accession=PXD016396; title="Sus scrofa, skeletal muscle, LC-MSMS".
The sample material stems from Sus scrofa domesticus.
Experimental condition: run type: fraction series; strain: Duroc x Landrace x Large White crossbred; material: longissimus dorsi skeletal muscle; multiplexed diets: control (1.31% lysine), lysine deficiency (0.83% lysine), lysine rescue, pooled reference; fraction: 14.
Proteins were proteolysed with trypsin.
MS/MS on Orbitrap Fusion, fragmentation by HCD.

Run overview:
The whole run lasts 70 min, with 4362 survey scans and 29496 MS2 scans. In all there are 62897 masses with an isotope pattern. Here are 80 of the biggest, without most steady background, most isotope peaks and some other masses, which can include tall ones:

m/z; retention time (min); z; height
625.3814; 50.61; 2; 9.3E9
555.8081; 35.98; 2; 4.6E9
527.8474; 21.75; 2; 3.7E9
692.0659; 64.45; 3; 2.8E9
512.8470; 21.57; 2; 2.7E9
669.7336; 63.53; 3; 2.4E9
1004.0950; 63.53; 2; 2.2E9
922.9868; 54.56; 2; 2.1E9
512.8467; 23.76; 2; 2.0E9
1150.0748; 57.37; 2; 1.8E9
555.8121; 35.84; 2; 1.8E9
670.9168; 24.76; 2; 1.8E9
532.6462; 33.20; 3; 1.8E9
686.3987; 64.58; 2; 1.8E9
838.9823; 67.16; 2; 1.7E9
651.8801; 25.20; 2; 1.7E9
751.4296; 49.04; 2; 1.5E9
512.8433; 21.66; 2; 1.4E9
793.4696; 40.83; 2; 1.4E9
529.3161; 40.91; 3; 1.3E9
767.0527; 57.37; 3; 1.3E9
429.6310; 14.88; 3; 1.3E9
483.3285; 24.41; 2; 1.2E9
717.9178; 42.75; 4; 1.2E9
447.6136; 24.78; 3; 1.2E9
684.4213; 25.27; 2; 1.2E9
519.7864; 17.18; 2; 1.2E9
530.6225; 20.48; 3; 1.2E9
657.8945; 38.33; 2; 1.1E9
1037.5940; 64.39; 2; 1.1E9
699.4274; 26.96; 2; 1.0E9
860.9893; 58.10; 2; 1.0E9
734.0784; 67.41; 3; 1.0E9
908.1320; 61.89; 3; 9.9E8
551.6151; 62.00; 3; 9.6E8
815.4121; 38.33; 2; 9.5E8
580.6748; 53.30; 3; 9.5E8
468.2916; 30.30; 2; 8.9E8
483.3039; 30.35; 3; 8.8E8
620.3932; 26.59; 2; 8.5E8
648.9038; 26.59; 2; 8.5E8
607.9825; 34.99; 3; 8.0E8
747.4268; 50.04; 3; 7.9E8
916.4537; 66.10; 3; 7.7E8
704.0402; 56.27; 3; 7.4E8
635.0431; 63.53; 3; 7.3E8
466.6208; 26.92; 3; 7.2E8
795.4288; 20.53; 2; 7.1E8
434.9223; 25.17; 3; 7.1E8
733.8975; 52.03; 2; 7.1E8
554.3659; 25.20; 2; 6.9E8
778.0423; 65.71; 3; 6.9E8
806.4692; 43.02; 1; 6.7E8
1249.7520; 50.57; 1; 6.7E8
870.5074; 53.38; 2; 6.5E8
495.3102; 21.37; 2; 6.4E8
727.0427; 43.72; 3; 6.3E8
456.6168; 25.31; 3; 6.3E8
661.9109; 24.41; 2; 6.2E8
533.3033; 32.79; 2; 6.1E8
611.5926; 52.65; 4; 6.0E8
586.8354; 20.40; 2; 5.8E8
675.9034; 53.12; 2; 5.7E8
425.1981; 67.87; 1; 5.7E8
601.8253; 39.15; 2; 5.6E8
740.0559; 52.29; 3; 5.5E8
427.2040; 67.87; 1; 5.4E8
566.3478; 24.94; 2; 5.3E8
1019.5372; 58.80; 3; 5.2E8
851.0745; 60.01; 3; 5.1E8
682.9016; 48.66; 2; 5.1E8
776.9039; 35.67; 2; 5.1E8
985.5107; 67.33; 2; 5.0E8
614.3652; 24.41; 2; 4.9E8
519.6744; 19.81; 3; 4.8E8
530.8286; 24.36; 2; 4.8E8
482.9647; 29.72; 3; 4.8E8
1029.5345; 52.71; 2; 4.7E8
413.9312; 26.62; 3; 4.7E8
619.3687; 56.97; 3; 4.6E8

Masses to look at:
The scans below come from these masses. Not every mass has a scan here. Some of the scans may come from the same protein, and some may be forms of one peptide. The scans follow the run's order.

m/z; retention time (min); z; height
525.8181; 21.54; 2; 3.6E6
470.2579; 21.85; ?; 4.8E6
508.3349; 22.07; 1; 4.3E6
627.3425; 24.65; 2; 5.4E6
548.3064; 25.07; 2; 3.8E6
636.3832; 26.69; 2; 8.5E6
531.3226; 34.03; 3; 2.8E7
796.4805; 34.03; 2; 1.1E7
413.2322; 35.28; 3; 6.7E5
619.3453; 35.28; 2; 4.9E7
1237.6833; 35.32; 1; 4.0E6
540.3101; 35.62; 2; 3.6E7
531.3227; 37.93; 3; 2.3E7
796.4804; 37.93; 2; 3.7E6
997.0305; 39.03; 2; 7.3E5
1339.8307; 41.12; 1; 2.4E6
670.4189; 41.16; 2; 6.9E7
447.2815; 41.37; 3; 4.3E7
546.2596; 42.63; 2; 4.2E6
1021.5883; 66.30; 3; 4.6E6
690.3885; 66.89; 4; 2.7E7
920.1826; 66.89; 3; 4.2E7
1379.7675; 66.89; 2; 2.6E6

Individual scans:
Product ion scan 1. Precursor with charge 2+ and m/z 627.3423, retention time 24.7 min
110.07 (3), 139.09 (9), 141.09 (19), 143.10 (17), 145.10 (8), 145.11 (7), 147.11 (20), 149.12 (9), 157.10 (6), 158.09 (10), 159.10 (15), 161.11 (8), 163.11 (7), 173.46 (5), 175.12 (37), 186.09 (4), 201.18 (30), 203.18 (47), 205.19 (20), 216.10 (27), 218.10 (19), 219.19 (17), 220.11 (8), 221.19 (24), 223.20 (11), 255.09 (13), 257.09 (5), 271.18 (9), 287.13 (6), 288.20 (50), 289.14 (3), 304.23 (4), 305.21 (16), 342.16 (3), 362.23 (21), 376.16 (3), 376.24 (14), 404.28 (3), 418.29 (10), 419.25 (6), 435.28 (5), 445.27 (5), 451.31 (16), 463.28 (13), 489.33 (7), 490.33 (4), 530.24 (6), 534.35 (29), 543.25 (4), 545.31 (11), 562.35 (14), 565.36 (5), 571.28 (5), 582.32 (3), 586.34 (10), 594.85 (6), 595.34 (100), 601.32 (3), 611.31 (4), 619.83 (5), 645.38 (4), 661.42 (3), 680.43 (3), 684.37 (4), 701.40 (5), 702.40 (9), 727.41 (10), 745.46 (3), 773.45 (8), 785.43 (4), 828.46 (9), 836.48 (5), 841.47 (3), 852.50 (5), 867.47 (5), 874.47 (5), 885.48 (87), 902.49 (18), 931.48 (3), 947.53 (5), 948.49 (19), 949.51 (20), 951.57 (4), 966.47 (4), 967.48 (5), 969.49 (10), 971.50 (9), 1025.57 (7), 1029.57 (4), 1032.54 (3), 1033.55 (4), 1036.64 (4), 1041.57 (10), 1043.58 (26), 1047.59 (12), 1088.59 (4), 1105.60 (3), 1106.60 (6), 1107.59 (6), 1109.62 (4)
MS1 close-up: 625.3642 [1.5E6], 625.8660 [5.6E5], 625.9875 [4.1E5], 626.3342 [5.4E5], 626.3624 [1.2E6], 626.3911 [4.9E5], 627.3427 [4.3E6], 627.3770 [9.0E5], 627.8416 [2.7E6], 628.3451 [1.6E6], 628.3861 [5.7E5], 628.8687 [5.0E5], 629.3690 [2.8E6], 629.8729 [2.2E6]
Fragment ions: y1 +R (175.12), y2 +L (288.20), y5 +GAE (545.31), b1 +[iTRAQ8plex]-G (362.23), b2 +T (463.28), b3 +V (562.35), b7 (966.47), y1-NH3 (158.09), y2-NH3 (271.18), y8-CH4SO (828.46), b2-H2O (445.27), b4-CH4SO (645.38), b5-CH4SO (702.40), b7-CH4SO (902.49), b7-H2O (948.49), a2 (435.28), a3 (534.35), precursor-CH4SO(2+) (595.34)
Assignment: [iTRAQ8plex]-GTVM[Oxidation]GAELR
Confidence in the match: 0.85
Alternative assignments: [iTRAQ8plex]-GTVM[Oxidation]GAEIR [0.15]
I/L variants: identical fragment masses.
Source protein: Myosin light chain 1/3, skeletal muscle isoform (A0A8D0QDI6) (or a close relative)

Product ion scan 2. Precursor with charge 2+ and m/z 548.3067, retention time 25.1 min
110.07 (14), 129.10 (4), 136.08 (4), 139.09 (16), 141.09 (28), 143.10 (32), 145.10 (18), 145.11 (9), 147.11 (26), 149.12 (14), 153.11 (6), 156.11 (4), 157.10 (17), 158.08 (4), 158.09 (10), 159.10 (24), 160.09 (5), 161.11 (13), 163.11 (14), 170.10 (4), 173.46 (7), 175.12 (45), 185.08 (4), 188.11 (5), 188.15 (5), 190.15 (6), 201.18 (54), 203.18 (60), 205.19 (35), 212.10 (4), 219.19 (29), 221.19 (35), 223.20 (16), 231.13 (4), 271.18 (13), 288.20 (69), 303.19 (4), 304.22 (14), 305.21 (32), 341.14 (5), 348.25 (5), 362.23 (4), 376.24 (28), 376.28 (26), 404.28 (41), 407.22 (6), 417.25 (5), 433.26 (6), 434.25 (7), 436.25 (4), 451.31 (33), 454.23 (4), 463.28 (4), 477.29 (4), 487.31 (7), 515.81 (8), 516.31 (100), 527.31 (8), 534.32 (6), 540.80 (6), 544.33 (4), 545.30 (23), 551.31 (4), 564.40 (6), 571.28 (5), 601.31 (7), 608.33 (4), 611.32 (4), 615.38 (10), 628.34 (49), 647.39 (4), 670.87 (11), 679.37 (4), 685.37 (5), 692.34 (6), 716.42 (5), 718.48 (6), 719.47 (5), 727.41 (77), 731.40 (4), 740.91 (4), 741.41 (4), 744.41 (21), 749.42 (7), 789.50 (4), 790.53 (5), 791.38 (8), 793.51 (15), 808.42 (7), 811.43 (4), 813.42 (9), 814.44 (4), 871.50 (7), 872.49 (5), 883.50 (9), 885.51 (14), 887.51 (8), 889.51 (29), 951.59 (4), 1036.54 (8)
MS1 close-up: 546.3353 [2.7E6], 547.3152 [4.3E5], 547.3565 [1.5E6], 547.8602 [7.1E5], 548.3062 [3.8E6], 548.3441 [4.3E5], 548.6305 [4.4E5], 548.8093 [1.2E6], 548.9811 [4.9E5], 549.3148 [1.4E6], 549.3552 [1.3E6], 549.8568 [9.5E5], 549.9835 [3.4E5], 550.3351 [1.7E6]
Compared with scan 1, this peptide measures about 158.07 Da lighter. Recurring here: that scan's y1, y2 and y5. Shifted by that mass: scan 1's b3 to 404.28 (b1 here), b7 to 808.42 (b5 here).
Fragment ions: y1 +R (175.12), y2 +L (288.20), y3 +E (417.25), y5 +GA (545.30), y6 +M[Oxidation] (692.34), b1 +[iTRAQ8plex]-V (404.28), b2 +M[Oxidation] (551.31), b3 +G (608.33), b4 +A (679.37), b5 +E (808.42), y1-NH3 (158.09), y2-NH3 (271.18), y6-CH4SO (628.34), b2-CH4SO (487.31), b4-CH4SO (615.38), b5-CH4SO (744.41), a1 (376.28), precursor-CH4SO(2+) (516.31)
Assignment: [iTRAQ8plex]-VM[Oxidation]GAELR
Confidence in the match: 0.70
Alternative assignments: [iTRAQ8plex]-VM[Oxidation]GAEIR [0.25]
I/L variants: identical fragment masses.
Source protein: Myosin light chain 1/3, skeletal muscle isoform (A0A8D0QDI6) (or a close relative)

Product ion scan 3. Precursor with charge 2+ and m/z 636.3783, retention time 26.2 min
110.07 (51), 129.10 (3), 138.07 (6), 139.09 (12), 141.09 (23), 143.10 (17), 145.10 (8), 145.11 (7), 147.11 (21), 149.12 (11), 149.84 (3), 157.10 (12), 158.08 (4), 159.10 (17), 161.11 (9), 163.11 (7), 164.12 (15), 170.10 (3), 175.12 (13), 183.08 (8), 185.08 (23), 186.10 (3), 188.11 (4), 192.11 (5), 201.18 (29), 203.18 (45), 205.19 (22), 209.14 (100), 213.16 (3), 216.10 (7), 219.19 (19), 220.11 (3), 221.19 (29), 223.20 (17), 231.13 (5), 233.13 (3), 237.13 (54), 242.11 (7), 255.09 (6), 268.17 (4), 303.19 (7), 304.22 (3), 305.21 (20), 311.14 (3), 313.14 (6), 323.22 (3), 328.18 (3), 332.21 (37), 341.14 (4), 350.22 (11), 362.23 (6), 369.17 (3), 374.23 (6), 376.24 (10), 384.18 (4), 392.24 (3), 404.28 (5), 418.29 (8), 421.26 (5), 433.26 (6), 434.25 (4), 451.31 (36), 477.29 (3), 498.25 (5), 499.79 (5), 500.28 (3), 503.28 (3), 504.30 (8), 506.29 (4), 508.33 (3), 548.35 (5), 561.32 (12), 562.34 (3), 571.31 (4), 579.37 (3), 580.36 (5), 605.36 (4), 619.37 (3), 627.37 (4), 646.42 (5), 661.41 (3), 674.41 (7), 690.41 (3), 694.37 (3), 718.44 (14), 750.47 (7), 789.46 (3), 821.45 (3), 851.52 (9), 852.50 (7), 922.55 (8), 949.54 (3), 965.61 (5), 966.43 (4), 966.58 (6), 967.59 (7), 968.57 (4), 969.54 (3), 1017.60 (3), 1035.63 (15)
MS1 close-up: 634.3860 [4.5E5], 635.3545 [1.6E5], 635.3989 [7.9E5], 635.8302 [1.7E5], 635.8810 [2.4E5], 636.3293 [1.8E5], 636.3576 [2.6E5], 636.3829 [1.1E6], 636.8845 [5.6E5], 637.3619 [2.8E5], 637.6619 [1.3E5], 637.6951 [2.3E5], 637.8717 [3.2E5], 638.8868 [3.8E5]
Fragment ions: y1 +K[iTRAQ8plex] (451.31), y2 +E (580.36), y4 +LG (750.47), y5 +T (851.52), y6 +A (922.55), y7 +L (1035.63), b2 +HV (237.13), b3 +L (350.22), b4 +A (421.26), b8 (821.45), y2-H2O (562.34), y3-H2O (619.37), b3-H2O (332.21), b5-H2O (504.30), b7-H2O (674.41), a2 (209.14), imm. H (110.07)
Assignment: HVLATLGEK[iTRAQ8plex]
Confidence in the match: 0.99
Source protein: Myosin light chain 1/3, skeletal muscle isoform (A0A8D0QDI6)

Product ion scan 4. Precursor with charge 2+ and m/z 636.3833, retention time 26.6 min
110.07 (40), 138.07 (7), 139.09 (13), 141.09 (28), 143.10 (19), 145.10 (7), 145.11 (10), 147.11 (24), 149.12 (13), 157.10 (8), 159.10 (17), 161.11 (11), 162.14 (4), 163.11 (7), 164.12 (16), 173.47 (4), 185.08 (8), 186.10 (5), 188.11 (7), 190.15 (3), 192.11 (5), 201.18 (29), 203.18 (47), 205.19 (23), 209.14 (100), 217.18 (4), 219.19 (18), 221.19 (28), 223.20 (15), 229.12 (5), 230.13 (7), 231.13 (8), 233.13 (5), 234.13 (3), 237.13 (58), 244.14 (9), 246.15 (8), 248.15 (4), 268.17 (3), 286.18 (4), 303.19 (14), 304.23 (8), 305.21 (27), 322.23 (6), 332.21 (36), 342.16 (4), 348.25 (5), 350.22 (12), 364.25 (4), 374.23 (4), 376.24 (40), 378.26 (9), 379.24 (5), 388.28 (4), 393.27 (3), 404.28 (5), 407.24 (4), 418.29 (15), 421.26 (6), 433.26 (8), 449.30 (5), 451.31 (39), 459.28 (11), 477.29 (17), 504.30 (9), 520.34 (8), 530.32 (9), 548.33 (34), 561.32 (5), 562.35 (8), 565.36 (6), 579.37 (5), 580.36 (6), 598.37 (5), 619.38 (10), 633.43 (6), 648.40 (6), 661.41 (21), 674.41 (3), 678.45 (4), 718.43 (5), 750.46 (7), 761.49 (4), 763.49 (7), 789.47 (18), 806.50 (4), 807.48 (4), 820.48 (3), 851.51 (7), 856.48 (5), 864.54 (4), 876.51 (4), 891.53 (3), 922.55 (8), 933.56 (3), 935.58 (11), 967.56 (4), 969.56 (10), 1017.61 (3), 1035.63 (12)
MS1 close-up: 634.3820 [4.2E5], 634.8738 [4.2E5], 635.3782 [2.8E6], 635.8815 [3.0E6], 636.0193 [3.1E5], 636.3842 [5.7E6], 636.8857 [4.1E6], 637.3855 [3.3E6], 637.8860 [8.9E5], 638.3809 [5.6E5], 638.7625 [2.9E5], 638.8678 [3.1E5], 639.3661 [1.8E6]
Same precursor as scan 3 and at about the same time. Shared peaks include that scan's b3, b4, y1, y2, y4, y5, y6 and y7.
Fragment ions: y1 +K[iTRAQ8plex] (451.31), y2 +E (580.36), y4 +LG (750.46), y5 +T (851.51), y6 +A (922.55), y7 +L (1035.63), b2 +HV (237.13), b3 +L (350.22), b4 +A (421.26), y2-H2O (562.35), y7-H2O (1017.61), b3-H2O (332.21), b5-H2O (504.30), b7-H2O (674.41), a2 (209.14), internal LAT-H2O (268.17), internal LAT (286.18), imm. H (110.07)
Assignment: HVLATLGEK[iTRAQ8plex]
Confidence in the match: 0.99
Source protein: Myosin light chain 1/3, skeletal muscle isoform (A0A8D0QDI6)

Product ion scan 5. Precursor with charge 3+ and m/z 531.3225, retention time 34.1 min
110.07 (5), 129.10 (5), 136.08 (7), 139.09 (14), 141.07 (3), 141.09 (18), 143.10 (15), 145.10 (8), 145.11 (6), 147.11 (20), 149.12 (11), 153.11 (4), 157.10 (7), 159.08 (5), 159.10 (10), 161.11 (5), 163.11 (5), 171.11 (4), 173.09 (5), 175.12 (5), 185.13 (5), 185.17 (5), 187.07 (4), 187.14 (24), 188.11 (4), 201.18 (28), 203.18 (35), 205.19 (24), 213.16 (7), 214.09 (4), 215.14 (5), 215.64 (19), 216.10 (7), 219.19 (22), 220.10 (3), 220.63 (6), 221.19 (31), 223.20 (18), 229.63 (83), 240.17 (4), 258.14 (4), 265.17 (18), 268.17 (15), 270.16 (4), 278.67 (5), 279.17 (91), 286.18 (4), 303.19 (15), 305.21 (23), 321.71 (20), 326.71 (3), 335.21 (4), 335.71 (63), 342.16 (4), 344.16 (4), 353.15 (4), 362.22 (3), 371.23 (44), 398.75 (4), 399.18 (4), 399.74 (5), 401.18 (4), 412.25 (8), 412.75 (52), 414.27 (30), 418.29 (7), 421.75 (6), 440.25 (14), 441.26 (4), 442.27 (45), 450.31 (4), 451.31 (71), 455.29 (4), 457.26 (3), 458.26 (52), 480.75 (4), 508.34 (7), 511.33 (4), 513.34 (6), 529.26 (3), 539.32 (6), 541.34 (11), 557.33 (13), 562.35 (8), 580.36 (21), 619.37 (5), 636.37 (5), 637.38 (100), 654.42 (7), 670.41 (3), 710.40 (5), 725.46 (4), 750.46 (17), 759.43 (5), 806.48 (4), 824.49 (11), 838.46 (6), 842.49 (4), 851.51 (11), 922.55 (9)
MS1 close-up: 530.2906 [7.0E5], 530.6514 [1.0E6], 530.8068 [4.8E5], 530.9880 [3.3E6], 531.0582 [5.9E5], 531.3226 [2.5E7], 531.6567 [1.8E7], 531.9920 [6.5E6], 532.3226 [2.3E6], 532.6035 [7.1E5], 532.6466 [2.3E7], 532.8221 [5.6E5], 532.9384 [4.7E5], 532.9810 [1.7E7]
Against scan 4, this peptide measures about 320.19 Da heavier. Recurring here: scan 4's y1, y2, y4, y5 and y6. Moved by the same mass: scan 4's b2 to 557.33, b3 to 670.41.
Fragment ions: y1 +K[iTRAQ8plex] (451.31), y2 +E (580.36), y3 +G (637.38), y4 +L (750.46), y5 +T (851.51), y6 +A (922.55), b1 +[iTRAQ8plex]-H[Oxidation] (458.26), b1(2+) (229.63), b2 +V (557.33), b2(2+) (279.17), b3 +L (670.41), b3(2+) (335.71), b4(2+) +A (371.23), b5 +T (842.49), b5(2+) (421.75), y2-H2O (562.35), y3-H2O (619.37), b2-H2O (539.32), b2-H2O(2+) (270.16), b3-H2O(2+) (326.71), b4-H2O(2+) (362.22), b5-H2O (824.49), b5-H2O(2+) (412.75), internal GE-CO (159.08), internal LG (171.11), internal AT (173.09), internal VL-CO (185.17), internal GE (187.07), internal VL (213.16), internal LAT-H2O (268.17), internal LAT (286.18), imm. H (110.07)
Assignment: [iTRAQ8plex]-H[Oxidation]VLATLGEK[iTRAQ8plex]
Confidence in the match: 0.90
Source protein: Myosin light chain 1/3, skeletal muscle isoform (A0A8D0QDI6)

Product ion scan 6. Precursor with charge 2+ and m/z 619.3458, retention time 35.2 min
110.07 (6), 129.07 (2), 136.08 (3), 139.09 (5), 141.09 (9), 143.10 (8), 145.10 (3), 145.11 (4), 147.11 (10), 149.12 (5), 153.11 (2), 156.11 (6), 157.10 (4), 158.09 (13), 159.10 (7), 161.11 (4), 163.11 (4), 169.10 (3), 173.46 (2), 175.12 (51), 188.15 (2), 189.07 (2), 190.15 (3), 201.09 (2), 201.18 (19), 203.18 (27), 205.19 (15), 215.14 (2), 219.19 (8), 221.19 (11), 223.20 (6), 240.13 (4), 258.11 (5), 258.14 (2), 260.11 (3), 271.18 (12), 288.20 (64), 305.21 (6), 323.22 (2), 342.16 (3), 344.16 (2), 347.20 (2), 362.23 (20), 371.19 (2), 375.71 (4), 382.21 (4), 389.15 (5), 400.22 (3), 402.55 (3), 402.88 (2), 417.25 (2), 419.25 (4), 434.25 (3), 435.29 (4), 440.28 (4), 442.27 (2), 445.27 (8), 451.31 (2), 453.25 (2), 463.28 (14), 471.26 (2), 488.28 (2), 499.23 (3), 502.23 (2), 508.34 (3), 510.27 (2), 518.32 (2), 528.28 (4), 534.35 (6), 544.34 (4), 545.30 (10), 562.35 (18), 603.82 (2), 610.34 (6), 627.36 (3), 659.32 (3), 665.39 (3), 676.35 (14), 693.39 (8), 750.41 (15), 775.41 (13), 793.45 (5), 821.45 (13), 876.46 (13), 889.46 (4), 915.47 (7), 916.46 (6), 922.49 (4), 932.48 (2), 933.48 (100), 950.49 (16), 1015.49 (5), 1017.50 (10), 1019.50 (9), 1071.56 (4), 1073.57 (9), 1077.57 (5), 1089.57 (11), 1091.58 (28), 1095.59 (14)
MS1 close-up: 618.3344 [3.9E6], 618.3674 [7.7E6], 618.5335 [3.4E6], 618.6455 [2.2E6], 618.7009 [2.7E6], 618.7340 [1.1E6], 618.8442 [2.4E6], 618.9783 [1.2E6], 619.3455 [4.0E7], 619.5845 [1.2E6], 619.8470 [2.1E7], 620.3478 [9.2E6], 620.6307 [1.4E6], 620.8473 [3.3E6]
Compared with scan 1, this peptide measures about 15.99 Da lighter. Recurring here: scan 1's b1, b2, b3, y1, y2 and y5. Shifted by that mass: scan 1's b7 to 950.49.
Fragment ions: y1 +R (175.12), y2 +L (288.20), y3 +E (417.25), y4 +A (488.28), y5 +G (545.30), y6 +M (676.35), y7 +V (775.41), y8 +T (876.46), b1 +[iTRAQ8plex]-G (362.23), b2 +T (463.28), b3 +V (562.35), b4 +M (693.39), b5 +G (750.41), b6 +A (821.45), b7 +E (950.49), y1-NH3 (158.09), y2-NH3 (271.18), y3-NH3 (400.22), y4-NH3 (471.26), y5-NH3 (528.28), y6-NH3 (659.32), b2-H2O (445.27), b3-H2O (544.34), b7-H2O (932.48), a2 (435.29), a3 (534.35), a4 (665.39), a6 (793.45), a7 (922.49), precursor-H2O(2+) (610.34), internal GA (129.07), internal MG (189.07), internal AE (201.09), internal GAE (258.11), internal MGA (260.11), internal GAEL (371.19), internal MGAE (389.15)
Assignment: [iTRAQ8plex]-GTVMGAELR
Confidence in the match: 0.85
Alternative assignments: [iTRAQ8plex]-GTVMGAEIR [0.15]
I/L variants: identical fragment masses.
Source protein: Myosin light chain 1/3, skeletal muscle isoform (A0A8D0QDI6) (or a close relative)

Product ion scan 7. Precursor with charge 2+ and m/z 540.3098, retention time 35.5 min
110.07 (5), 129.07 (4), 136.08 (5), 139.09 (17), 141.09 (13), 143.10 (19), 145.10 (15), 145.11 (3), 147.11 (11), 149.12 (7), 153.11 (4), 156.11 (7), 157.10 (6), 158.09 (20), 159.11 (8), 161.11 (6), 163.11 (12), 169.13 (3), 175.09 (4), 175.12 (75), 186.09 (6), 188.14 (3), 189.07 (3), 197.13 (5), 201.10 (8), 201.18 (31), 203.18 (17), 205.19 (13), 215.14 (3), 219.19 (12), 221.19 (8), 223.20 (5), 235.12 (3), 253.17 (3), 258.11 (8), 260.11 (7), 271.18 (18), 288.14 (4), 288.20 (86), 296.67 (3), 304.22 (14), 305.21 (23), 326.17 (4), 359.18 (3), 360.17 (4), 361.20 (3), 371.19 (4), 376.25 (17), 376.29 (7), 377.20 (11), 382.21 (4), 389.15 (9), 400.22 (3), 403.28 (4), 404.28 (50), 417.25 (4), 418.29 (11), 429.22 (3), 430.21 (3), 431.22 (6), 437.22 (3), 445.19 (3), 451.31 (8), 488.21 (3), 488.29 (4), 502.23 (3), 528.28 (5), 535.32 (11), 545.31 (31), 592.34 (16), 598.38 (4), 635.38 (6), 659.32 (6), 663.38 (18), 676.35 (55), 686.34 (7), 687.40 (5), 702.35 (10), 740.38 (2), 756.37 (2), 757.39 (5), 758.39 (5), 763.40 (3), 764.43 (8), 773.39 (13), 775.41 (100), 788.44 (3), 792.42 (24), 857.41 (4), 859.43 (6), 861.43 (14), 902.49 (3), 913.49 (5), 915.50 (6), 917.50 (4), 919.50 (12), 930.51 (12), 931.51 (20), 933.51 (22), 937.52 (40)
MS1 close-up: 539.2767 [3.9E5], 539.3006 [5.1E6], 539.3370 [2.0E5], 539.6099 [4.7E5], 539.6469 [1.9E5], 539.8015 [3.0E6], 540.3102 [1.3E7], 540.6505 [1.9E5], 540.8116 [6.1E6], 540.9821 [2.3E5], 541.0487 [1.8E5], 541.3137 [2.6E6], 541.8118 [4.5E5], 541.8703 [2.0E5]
Compared with scan 6, this peptide measures about 158.07 Da lighter. Shared peaks include that scan's y1, y2, y3, y4, y5 and y6. Moved by the same mass: scan 6's b3 to 404.28 (b1 here), b4 to 535.32 (b2 here), b5 to 592.34 (b3 here), b6 to 663.38 (b4 here), b7 to 792.42 (b5 here).
Fragment ions: y1 +R (175.12), y2 +L (288.20), y3 +E (417.25), y4 +A (488.29), y5 +G (545.31), y6 +M (676.35), b1 +[iTRAQ8plex]-V (404.28), b2 +M (535.32), b3 +G (592.34), b4 +A (663.38), b5 +E (792.42), y1-NH3 (158.09), y2-NH3 (271.18), y3-NH3 (400.22), y5-NH3 (528.28), y6-NH3 (659.32), a1 (376.29), a4 (635.38), a5 (764.43), internal GAE (258.11), internal MGA (260.11), internal GAEL (371.19), internal MGAE (389.15)
Assignment: [iTRAQ8plex]-VMGAELR
Confidence in the match: 0.70
Alternative assignments: [iTRAQ8plex]-VMGAEIR [0.25]
I/L variants: identical fragment masses.
Source protein: Myosin light chain 1/3, skeletal muscle isoform (A0A8D0QDI6) (or a close relative)

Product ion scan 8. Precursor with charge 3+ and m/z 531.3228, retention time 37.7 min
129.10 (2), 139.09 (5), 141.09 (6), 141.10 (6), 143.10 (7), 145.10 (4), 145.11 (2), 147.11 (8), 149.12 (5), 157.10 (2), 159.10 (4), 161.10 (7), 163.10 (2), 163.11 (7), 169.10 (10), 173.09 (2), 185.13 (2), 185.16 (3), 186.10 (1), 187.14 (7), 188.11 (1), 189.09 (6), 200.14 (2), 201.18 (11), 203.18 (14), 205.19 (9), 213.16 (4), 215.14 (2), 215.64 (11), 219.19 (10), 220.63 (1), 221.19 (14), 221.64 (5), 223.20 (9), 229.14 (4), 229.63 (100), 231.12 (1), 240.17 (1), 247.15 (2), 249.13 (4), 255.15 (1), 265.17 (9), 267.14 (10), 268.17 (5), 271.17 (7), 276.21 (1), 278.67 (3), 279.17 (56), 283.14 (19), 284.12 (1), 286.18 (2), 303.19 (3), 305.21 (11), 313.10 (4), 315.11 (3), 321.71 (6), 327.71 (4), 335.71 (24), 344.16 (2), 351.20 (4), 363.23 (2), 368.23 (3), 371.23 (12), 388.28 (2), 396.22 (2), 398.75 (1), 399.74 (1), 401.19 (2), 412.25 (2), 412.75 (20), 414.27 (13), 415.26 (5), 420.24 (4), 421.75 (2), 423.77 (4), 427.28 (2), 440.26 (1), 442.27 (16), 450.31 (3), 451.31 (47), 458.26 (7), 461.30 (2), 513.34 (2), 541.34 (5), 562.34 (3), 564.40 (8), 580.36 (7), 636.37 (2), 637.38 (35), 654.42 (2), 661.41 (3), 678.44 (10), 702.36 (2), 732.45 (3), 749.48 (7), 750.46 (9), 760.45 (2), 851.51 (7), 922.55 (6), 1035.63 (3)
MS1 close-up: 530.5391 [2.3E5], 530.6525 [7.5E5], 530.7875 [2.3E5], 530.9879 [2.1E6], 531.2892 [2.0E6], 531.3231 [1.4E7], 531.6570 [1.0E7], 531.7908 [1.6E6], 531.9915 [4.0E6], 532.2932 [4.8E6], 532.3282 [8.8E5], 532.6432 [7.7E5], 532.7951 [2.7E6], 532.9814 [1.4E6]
Same precursor as scan 5, but 4 min later. Recurring here: that scan's b4(2+), b5(2+), y1, y2, y3, y4, y5 and y6.
Fragment ions: y1 +K[iTRAQ8plex] (451.31), y2 +E (580.36), y3 +G (637.38), y4 +L (750.46), y5 +T (851.51), y6 +A (922.55), y7 +L (1035.63), b1 +[iTRAQ8plex]-H[Oxidation] (458.26), b1(2+) (229.63), b2(2+) +V (279.17), b3(2+) +L (335.71), b4(2+) +A (371.23), b5(2+) +T (421.75), y2-H2O (562.34), y4-H2O (732.45), b5-H2O(2+) (412.75), internal AT (173.09), internal VL-CO (185.16), internal VL (213.16), internal LAT-H2O (268.17), internal LAT (286.18)
Assignment: [iTRAQ8plex]-H[Oxidation]VLATLGEK[iTRAQ8plex]
Confidence in the match: 0.60
Source protein: Myosin light chain 1/3, skeletal muscle isoform (A0A8D0QDI6), if the peptide is right

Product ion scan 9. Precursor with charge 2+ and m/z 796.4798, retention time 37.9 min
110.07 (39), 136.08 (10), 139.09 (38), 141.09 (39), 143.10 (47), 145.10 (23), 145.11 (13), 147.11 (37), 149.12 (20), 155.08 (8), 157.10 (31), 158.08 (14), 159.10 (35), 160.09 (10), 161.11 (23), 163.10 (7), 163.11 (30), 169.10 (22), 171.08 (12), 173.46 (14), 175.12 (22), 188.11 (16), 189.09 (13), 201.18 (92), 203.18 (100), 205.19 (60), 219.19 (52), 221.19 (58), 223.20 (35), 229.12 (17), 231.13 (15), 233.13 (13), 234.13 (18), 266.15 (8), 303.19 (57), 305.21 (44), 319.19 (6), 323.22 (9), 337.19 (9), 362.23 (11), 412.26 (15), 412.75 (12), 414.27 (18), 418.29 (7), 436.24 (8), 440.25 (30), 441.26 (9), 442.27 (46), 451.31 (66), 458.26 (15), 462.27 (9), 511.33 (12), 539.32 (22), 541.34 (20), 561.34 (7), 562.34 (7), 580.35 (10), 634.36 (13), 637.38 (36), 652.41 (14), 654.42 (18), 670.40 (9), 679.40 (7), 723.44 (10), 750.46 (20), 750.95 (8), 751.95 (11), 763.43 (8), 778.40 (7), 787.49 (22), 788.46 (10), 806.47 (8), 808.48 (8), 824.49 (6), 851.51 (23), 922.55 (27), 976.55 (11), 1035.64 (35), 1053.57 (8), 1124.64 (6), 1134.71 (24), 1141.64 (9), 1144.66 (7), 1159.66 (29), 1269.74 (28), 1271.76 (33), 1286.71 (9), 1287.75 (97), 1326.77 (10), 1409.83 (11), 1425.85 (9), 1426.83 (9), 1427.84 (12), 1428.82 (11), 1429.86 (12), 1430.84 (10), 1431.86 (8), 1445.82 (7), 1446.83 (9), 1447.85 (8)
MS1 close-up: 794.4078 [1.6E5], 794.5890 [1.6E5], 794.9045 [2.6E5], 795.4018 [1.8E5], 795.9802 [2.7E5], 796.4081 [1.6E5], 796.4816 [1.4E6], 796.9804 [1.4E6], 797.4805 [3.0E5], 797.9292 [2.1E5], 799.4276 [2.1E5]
Same neutral mass as scan 5, at another charge, but 4 min later. The peaks in common include that scan's b1, y1, y2, y3, y4, y5 and y6.
Fragment ions: y1 +K[iTRAQ8plex] (451.31), y2 +E (580.35), y3 +G (637.38), y4 +L (750.46), y5 +T (851.51), y6 +A (922.55), y7 +L (1035.64), y8 +V (1134.71), b1 +[iTRAQ8plex]-H[Oxidation] (458.26), b8 (1141.64), y2-H2O (562.34), b2-H2O (539.32), b3-H2O (652.41), b4-H2O (723.44), b4-H2O(2+) (362.23), b5-H2O (824.49), b5-H2O(2+) (412.75), precursor-H2O(2+) (787.49), imm. H (110.07)
Assignment: [iTRAQ8plex]-H[Oxidation]VLATLGEK[iTRAQ8plex]
Confidence in the match: 0.90
Source protein: Myosin light chain 1/3, skeletal muscle isoform (A0A8D0QDI6)

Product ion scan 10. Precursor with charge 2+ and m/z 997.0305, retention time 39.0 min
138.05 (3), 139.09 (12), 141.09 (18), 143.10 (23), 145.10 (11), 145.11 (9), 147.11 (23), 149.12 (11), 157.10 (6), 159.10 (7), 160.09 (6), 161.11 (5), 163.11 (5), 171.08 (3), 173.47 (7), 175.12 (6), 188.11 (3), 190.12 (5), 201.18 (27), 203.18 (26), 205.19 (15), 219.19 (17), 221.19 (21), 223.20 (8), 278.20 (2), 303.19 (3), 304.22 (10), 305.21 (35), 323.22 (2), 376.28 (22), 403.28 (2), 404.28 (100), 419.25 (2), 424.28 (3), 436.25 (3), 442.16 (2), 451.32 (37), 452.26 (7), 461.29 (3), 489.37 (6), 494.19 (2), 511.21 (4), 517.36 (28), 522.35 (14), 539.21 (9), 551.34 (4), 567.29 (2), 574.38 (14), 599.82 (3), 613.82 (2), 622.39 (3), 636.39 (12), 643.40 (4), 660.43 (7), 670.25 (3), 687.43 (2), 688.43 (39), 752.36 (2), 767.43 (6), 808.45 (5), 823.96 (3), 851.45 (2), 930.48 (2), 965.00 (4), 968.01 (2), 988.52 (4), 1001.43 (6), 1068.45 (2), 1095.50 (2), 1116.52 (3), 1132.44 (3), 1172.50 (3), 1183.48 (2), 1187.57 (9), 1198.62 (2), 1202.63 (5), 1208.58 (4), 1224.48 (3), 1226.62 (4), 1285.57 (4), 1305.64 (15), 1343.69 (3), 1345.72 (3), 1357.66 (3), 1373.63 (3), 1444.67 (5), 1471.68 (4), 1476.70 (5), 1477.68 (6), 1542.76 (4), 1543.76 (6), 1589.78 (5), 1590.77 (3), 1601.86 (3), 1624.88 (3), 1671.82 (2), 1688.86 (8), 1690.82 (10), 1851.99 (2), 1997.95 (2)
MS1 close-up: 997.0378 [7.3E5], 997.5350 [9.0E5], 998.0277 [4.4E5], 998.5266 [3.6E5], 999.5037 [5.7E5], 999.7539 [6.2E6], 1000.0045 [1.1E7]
Fragment ions: y1 +K[iTRAQ8plex] (451.32), y2 +A (522.35), y3 +N (636.39), y4 +M (767.43), y8 (1208.58), y9 +P (1305.64), y11 +GN (1476.70), y12 +L (1589.78), b1 +[iTRAQ8plex]-V (404.28), b2 +L (517.36), b3 +G (574.38), b4 +N (688.43), b9 (1226.62), b10 +M (1357.66), b11 +N (1471.68), b12 +A (1542.76), a1 (376.28), a2 (489.37), a4 (660.43), precursor-NH3(2+) (988.52), cleaved tag (305.21), b12 isotope (1543.76)
Assignment: [iTRAQ8plex]-VLGNPS[Dehydrated]NEEMNAK[iTRAQ8plex]
Confidence in the match: 0.30
Alternative assignments: [iTRAQ8plex]-VLGNPSNEE[Dehydrated]MNAK[iTRAQ8plex] [0.30]; [iTRAQ8plex]-VLGNPSNE[Dehydrated]EMNAK[iTRAQ8plex] [0.30]
Positional isomers that this scan does not fully resolve.
Source protein: Myosin light chain 1/3, skeletal muscle isoform (A0A8D0QDI6)

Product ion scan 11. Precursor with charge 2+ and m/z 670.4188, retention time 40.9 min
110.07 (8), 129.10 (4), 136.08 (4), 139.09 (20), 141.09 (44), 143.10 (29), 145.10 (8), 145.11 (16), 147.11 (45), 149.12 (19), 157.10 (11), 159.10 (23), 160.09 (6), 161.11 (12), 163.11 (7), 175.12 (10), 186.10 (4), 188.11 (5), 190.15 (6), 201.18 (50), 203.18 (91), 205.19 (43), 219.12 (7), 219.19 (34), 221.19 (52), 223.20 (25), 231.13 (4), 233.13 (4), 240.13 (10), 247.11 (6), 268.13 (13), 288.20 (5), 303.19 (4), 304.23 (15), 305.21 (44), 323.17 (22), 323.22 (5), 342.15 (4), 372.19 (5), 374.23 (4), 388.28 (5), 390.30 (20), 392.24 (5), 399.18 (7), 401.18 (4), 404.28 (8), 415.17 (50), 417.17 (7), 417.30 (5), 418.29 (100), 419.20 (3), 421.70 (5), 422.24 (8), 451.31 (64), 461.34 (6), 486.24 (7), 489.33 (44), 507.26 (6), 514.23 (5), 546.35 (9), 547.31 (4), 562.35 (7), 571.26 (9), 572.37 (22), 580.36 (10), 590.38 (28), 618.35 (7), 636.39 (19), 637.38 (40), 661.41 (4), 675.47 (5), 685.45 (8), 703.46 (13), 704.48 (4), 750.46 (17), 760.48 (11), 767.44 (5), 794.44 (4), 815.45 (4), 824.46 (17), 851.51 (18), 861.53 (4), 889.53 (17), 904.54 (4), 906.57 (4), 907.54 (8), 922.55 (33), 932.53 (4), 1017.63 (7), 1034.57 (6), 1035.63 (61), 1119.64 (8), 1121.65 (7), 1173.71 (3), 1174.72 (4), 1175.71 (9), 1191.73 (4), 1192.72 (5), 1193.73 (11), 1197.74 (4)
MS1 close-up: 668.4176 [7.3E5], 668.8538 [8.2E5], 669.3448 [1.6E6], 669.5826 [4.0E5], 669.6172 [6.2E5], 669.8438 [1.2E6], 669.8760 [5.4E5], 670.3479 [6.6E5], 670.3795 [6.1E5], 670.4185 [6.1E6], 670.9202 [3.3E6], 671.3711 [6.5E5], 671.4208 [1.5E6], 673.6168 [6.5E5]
Relative to scan 4, the neutral mass is about 68.07 Da heavier. The peaks in common include that scan's y1, y2, y4, y5 and y6. Moved by the same mass: scan 4's b3 to 418.29 (b1 here), b4 to 489.33 (b2 here).
Fragment ions: y1 +K[iTRAQ8plex] (451.31), y2 +E (580.36), y3 +G (637.38), y4 +L (750.46), y5 +T (851.51), y6 +A (922.55), b1 +[iTRAQ8plex]-L (418.29), b2 +A (489.33), b3 +T (590.38), b4 +L (703.46), b5 +G (760.48), b6 +E (889.53), y2-H2O (562.35), y6-H2O (904.54), b3-H2O (572.37), b4-H2O (685.45), a1 (390.30), a2 (461.34), a4 (675.47), a6 (861.53), precursor-H2O(2+) (661.41)
Assignment: [iTRAQ8plex]-LATLGEK[iTRAQ8plex]
Confidence in the match: 0.99
Source protein: Myosin light chain 1/3, skeletal muscle isoform (A0A8D0QDI6)

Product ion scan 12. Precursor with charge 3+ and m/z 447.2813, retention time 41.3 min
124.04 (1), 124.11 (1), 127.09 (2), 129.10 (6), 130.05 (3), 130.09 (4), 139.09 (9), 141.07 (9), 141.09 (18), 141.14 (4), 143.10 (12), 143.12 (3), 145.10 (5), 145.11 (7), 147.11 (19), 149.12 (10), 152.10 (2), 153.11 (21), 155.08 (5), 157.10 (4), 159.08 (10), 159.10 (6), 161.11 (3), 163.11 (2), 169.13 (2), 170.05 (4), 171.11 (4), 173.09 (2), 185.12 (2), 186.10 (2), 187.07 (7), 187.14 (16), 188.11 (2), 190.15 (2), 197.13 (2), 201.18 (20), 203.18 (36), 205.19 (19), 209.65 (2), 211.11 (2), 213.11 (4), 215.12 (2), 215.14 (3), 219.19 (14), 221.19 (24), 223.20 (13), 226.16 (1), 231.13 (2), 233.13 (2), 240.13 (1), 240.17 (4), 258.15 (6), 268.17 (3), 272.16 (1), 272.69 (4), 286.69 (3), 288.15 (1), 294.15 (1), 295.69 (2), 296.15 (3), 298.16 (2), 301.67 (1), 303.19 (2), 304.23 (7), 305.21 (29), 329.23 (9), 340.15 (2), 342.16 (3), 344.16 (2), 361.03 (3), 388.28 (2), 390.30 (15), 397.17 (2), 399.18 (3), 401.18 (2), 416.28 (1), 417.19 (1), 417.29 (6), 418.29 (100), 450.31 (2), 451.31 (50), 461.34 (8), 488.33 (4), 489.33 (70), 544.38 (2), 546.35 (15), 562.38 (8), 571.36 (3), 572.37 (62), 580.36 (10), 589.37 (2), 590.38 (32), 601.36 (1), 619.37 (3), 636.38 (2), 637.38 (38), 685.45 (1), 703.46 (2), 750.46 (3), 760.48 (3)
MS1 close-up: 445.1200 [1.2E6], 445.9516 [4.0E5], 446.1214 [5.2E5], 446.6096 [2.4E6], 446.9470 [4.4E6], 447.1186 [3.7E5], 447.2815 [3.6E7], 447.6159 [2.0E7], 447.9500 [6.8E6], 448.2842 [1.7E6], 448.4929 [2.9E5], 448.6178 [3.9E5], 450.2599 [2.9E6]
The same neutral mass as scan 11, at another charge and at about the same time. The peaks in common include scan 11's b2, b3, b4, b5, y1, y2, y3 and y4.
Fragment ions: y1 +K[iTRAQ8plex] (451.31), y1(2+) (226.16), y2 +E (580.36), y3 +G (637.38), y4 +L (750.46), b1 +[iTRAQ8plex]-L (418.29), b2 +A (489.33), b3 +T (590.38), b4 +L (703.46), b5 +G (760.48), y3-H2O (619.37), b3-H2O (572.37), b4-H2O (685.45), a1 (390.30), a2 (461.34), a3 (562.38), internal LG-CO (143.12), internal AT-H2O (155.08), internal GE-CO (159.08), internal LG (171.11), internal AT (173.09), internal GE (187.07)
Assignment: [iTRAQ8plex]-LATLGEK[iTRAQ8plex]
Confidence in the match: 0.99
Source protein: Myosin light chain 1/3, skeletal muscle isoform (A0A8D0QDI6)

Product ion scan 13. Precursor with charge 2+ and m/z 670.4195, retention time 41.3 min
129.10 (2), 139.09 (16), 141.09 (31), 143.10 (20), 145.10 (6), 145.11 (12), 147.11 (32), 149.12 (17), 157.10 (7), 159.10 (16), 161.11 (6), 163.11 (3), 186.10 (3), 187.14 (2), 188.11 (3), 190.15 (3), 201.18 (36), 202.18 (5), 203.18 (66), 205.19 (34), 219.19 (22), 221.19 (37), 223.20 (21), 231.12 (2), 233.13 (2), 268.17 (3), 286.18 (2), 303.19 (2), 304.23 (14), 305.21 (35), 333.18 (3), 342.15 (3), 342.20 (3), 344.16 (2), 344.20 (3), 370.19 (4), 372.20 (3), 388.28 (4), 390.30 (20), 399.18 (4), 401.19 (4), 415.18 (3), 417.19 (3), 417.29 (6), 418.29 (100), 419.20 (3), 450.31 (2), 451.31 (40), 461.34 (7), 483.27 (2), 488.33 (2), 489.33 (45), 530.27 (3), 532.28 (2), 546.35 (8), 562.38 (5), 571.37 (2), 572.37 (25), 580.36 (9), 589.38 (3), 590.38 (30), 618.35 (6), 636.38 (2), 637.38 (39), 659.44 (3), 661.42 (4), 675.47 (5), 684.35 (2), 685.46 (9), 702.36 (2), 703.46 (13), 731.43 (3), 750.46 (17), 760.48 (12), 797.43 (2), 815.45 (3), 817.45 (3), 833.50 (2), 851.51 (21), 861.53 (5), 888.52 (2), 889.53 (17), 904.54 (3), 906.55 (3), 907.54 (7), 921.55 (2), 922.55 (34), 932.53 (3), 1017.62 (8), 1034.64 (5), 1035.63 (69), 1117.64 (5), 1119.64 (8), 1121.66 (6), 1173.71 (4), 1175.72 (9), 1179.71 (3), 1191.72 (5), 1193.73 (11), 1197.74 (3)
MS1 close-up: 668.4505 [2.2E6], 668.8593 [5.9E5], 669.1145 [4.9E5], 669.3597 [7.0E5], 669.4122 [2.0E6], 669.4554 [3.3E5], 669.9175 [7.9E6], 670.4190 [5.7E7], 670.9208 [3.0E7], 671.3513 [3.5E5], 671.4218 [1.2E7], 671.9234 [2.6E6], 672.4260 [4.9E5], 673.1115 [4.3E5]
Same precursor as scan 11 and at about the same time. Recurring here: scan 11's b5, b6, y1, y2, y3, y4, y5 and y6.
Fragment ions: y1 +K[iTRAQ8plex] (451.31), y2 +E (580.36), y3 +G (637.38), y4 +L (750.46), y5 +T (851.51), y6 +A (922.55), b1 +[iTRAQ8plex]-L (418.29), b2 +A (489.33), b3 +T (590.38), b4 +L (703.46), b5 +G (760.48), b6 +E (889.53), y5-H2O (833.50), y6-H2O (904.54), b3-H2O (572.37), b4-H2O (685.46), a1 (390.30), a2 (461.34), a3 (562.38), a4 (675.47), a6 (861.53), precursor-H2O(2+) (661.42), internal ATL-H2O (268.17), internal ATL (286.18)
Assignment: [iTRAQ8plex]-LATLGEK[iTRAQ8plex]
Confidence in the match: 0.99
Source protein: Myosin light chain 1/3, skeletal muscle isoform (A0A8D0QDI6)

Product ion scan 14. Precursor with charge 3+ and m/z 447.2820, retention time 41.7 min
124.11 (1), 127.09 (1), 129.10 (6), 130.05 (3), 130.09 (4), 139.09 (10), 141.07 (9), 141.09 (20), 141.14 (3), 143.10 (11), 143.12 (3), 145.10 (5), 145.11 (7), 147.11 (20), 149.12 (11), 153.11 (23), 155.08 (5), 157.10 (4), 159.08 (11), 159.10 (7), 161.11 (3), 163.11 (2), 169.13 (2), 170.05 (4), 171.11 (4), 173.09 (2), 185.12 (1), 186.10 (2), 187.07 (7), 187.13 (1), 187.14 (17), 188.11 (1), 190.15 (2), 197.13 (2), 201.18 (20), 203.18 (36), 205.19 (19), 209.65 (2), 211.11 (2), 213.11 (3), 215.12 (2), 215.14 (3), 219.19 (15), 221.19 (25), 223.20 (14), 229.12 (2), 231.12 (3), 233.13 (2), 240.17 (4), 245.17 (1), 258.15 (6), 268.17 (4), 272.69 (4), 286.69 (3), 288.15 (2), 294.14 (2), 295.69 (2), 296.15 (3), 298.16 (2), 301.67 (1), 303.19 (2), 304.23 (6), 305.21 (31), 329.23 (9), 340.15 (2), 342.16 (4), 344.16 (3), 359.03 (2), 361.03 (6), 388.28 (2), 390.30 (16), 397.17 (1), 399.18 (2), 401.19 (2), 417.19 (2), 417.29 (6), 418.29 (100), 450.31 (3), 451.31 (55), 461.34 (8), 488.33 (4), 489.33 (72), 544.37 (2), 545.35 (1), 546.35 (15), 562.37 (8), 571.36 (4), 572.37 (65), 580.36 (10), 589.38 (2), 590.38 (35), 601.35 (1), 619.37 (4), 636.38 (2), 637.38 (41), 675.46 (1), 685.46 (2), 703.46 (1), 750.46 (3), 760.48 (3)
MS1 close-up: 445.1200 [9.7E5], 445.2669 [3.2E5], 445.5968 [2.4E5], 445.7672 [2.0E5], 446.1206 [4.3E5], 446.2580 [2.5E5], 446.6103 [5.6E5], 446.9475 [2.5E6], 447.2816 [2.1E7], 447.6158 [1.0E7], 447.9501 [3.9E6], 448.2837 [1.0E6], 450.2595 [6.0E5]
Same neutral mass as scan 13, in a different charge state and at about the same time. Shared peaks include that scan's b2, b3, b4, b5, y1, y2, y3 and y4.
Fragment ions: y1 +K[iTRAQ8plex] (451.31), y2 +E (580.36), y3 +G (637.38), y4 +L (750.46), b1 +[iTRAQ8plex]-L (418.29), b2 +A (489.33), b3 +T (590.38), b4 +L (703.46), b5 +G (760.48), y3-H2O (619.37), b3-H2O (572.37), b4-H2O (685.46), a1 (390.30), a2 (461.34), a4 (675.46), internal LG-CO (143.12), internal AT-H2O (155.08), internal GE-CO (159.08), internal LG (171.11), internal AT (173.09), internal GE (187.07)
Assignment: [iTRAQ8plex]-LATLGEK[iTRAQ8plex]
Confidence in the match: 0.99
Source protein: Myosin light chain 1/3, skeletal muscle isoform (A0A8D0QDI6)

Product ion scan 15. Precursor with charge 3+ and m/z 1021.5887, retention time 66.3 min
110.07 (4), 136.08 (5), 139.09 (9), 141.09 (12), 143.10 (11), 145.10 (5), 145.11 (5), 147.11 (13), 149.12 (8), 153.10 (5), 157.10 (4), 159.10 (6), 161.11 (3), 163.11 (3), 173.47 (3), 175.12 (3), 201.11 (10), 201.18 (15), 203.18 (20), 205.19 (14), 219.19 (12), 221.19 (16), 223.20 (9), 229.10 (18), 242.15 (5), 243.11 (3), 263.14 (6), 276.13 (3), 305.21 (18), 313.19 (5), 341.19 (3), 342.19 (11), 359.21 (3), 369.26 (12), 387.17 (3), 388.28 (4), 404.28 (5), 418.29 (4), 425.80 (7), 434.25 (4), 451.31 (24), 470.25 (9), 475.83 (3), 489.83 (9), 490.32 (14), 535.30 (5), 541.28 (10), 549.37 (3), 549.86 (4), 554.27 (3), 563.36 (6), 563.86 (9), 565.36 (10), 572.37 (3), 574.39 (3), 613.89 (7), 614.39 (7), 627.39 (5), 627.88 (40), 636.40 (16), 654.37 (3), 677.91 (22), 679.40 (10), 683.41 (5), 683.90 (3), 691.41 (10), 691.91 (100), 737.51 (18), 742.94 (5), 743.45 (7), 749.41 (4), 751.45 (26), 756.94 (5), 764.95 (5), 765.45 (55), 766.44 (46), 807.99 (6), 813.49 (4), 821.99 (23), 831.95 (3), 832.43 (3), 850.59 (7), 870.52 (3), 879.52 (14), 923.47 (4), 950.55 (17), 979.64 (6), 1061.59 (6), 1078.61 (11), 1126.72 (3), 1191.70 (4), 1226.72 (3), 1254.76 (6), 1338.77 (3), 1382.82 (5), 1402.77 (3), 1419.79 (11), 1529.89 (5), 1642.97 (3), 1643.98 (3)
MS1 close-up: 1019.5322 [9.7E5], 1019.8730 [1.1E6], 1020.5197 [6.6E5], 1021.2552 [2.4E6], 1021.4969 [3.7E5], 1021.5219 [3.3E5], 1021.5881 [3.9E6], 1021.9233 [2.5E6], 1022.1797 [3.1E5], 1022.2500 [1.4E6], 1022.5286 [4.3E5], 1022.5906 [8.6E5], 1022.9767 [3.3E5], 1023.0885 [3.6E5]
Fragment ions: y1 +K[iTRAQ8plex] (451.31), y2 +N (565.36), y3 +N (679.40), y4 +S (766.44), y5 +I (879.52), y6 +A (950.55), y7 +Q (1078.61), y8 +L (1191.70), y10 +PM (1419.79), b1 +[iTRAQ8plex]-K[iTRAQ8plex] (737.51), b1(2+) (369.26), b2 +I (850.59), b2(2+) (425.80), b3 +E (979.64), b3(2+) (490.32), b4 +F (1126.72), b4(2+) (563.86), b8 (1643.98), y4-NH3 (749.41), y7-NH3 (1061.59), y10-NH3 (1402.77), b6-H2O(2+) (683.41), b6-NH3(2+) (683.90), b7-H2O(2+) (756.94), b8-H2O(2+) (813.49), internal LQA (313.19), internal LPM (342.19), internal PMLQA (541.28), internal PMLQAI (654.37)
Assignment: [iTRAQ8plex]-K[iTRAQ8plex]IEFEQFLPMLQAISNNK[iTRAQ8plex]
Confidence in the match: 0.90
Alternative assignments: [iTRAQ8plex]-K[iTRAQ8plex]IEFQEFLPMLQAISNNK[iTRAQ8plex] [0.05]
The peaks leave doubt about the order of one residue pair.
Source protein: Myosin light chain 1/3, skeletal muscle isoform (A0A8D0QDI6)

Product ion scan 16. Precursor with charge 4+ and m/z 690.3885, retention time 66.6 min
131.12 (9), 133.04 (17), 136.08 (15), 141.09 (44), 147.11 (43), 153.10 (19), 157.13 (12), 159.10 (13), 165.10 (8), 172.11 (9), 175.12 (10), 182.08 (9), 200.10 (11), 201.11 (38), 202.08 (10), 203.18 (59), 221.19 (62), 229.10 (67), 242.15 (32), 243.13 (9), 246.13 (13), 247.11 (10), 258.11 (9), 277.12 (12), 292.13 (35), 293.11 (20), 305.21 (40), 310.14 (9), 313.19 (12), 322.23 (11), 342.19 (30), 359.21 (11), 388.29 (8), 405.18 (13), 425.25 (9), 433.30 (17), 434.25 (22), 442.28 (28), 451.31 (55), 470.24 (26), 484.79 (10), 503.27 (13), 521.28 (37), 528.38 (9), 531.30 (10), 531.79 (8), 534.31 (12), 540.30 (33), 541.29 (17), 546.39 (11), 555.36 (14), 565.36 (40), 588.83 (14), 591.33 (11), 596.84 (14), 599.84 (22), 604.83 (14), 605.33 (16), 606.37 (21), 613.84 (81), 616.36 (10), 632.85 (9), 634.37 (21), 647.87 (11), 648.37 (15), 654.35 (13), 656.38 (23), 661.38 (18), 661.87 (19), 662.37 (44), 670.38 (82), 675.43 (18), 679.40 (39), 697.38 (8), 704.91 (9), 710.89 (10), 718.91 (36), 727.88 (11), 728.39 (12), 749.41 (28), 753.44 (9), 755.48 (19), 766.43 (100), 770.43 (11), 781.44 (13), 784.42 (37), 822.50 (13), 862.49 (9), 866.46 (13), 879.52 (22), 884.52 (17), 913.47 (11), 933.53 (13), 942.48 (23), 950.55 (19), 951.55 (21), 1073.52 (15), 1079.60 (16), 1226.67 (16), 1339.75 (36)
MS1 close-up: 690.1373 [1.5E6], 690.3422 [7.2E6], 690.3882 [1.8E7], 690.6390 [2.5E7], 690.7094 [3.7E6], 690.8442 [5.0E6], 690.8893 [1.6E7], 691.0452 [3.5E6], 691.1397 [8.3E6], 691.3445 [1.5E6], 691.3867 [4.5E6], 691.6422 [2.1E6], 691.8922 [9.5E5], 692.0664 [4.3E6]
Compared with scan 15, the neutral mass is about 304.22 Da lighter. The peaks in common include that scan's y1, y2, y3, y4, y5 and y6. Shifted by that mass: that scan's b3 to 675.43, b4 to 822.50, b8 to 1339.75.
Fragment ions: y1 +K[iTRAQ8plex] (451.31), y2 +N (565.36), y3 +N (679.40), y4 +S (766.43), y5 +I (879.52), y6 +A (950.55), y9(2+) +MLQ (661.87), b1 +[iTRAQ8plex]-K (433.30), b2 +I (546.39), b3 +E (675.43), b4 +F (822.50), b5 +E (951.55), b6 +Q (1079.60), b6(2+) (540.30), b7 +F (1226.67), b7(2+) (613.84), b8 +L (1339.75), b8(2+) (670.38), b9(2+) +P (718.91), b10(2+) +M (784.42), y3-NH3 (662.37), y4-NH3 (749.41), y5-NH3 (862.49), b2-H2O (528.38), b5-H2O (933.53), b6-H2O(2+) (531.30), b6-NH3(2+) (531.79), b7-H2O(2+) (604.83), b7-NH3(2+) (605.33), b8-H2O(2+) (661.38), internal QA-CO (172.11), internal QA (200.10), internal PM-CO (201.11), internal SN (202.08), internal PM (229.10), internal LQ (242.15), internal IE (243.13), internal EQ (258.11), internal EF (277.12), internal LQA (313.19), internal LPM (342.19), internal FEQ (405.18), internal PMLQ (470.24)
Assignment: [iTRAQ8plex]-KIEFEQFLPMLQAISNNK[iTRAQ8plex]
Confidence in the match: 0.90
Alternative assignments: K[iTRAQ8plex]IEFEQFLPMLQAISNNK[iTRAQ8plex] [0.05]
Positional isomers that this scan does not fully resolve.
Source protein: Myosin light chain 1/3, skeletal muscle isoform (A0A8D0QDI6)

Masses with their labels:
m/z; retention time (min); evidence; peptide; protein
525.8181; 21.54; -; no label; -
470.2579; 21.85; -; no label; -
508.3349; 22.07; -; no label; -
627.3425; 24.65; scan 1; [iTRAQ8plex]-GTVM[Oxidation]GAELR; Myosin light chain 1/3, skeletal muscle isoform (A0A8D0QDI6) (or a close relative)
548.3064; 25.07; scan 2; [iTRAQ8plex]-VM[Oxidation]GAELR (I or L uncertain); Myosin light chain 1/3, skeletal muscle isoform (A0A8D0QDI6) (or a close relative)
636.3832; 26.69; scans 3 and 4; HVLATLGEK[iTRAQ8plex]; Myosin light chain 1/3, skeletal muscle isoform (A0A8D0QDI6)
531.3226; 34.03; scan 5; [iTRAQ8plex]-H[Oxidation]VLATLGEK[iTRAQ8plex]; Myosin light chain 1/3, skeletal muscle isoform (A0A8D0QDI6)
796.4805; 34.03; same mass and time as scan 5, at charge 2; [iTRAQ8plex]-H[Oxidation]VLATLGEK[iTRAQ8plex]; Myosin light chain 1/3, skeletal muscle isoform (A0A8D0QDI6)
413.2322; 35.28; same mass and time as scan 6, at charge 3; [iTRAQ8plex]-GTVMGAELR; Myosin light chain 1/3, skeletal muscle isoform (A0A8D0QDI6) (or a close relative)
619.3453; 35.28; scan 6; [iTRAQ8plex]-GTVMGAELR; Myosin light chain 1/3, skeletal muscle isoform (A0A8D0QDI6) (or a close relative)
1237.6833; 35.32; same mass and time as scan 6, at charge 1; [iTRAQ8plex]-GTVMGAELR; Myosin light chain 1/3, skeletal muscle isoform (A0A8D0QDI6) (or a close relative)
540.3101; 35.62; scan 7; [iTRAQ8plex]-VMGAELR (I or L uncertain); Myosin light chain 1/3, skeletal muscle isoform (A0A8D0QDI6) (or a close relative)
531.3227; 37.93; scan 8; [iTRAQ8plex]-H[Oxidation]VLATLGEK[iTRAQ8plex] (uncertain); Myosin light chain 1/3, skeletal muscle isoform (A0A8D0QDI6), if the peptide is right
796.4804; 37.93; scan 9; [iTRAQ8plex]-H[Oxidation]VLATLGEK[iTRAQ8plex]; Myosin light chain 1/3, skeletal muscle isoform (A0A8D0QDI6)
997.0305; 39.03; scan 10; [iTRAQ8plex]-VLGNPS[Dehydrated]NEEMNAK[iTRAQ8plex] (site uncertain); Myosin light chain 1/3, skeletal muscle isoform (A0A8D0QDI6)
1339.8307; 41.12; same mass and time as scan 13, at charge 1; [iTRAQ8plex]-LATLGEK[iTRAQ8plex]; Myosin light chain 1/3, skeletal muscle isoform (A0A8D0QDI6)
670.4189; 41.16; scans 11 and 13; [iTRAQ8plex]-LATLGEK[iTRAQ8plex]; Myosin light chain 1/3, skeletal muscle isoform (A0A8D0QDI6)
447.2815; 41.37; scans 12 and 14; [iTRAQ8plex]-LATLGEK[iTRAQ8plex]; Myosin light chain 1/3, skeletal muscle isoform (A0A8D0QDI6)
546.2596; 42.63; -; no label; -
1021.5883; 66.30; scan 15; [iTRAQ8plex]-K[iTRAQ8plex]IEFEQFLPMLQAISNNK[iTRAQ8plex]; Myosin light chain 1/3, skeletal muscle isoform (A0A8D0QDI6)
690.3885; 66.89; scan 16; [iTRAQ8plex]-KIEFEQFLPMLQAISNNK[iTRAQ8plex] (site uncertain); Myosin light chain 1/3, skeletal muscle isoform (A0A8D0QDI6)
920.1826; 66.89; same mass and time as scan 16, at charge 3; [iTRAQ8plex]-KIEFEQFLPMLQAISNNK[iTRAQ8plex] (site uncertain); Myosin light chain 1/3, skeletal muscle isoform (A0A8D0QDI6)
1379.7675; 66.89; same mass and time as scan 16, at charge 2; [iTRAQ8plex]-KIEFEQFLPMLQAISNNK[iTRAQ8plex] (site uncertain); Myosin light chain 1/3, skeletal muscle isoform (A0A8D0QDI6)

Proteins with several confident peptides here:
- Scans 1, 2, 3, 4, 5, 6, 7, 9, 10, 11, 12, 13, 14, 15 and 16: 6 peptides of Myosin light chain 1/3, skeletal muscle isoform (A0A8D0QDI6). These scans cover residues 97-127 and 148-165 of its 197 residues. 2 of the peptides could also come from a close relative. Scan 8 may belong here too.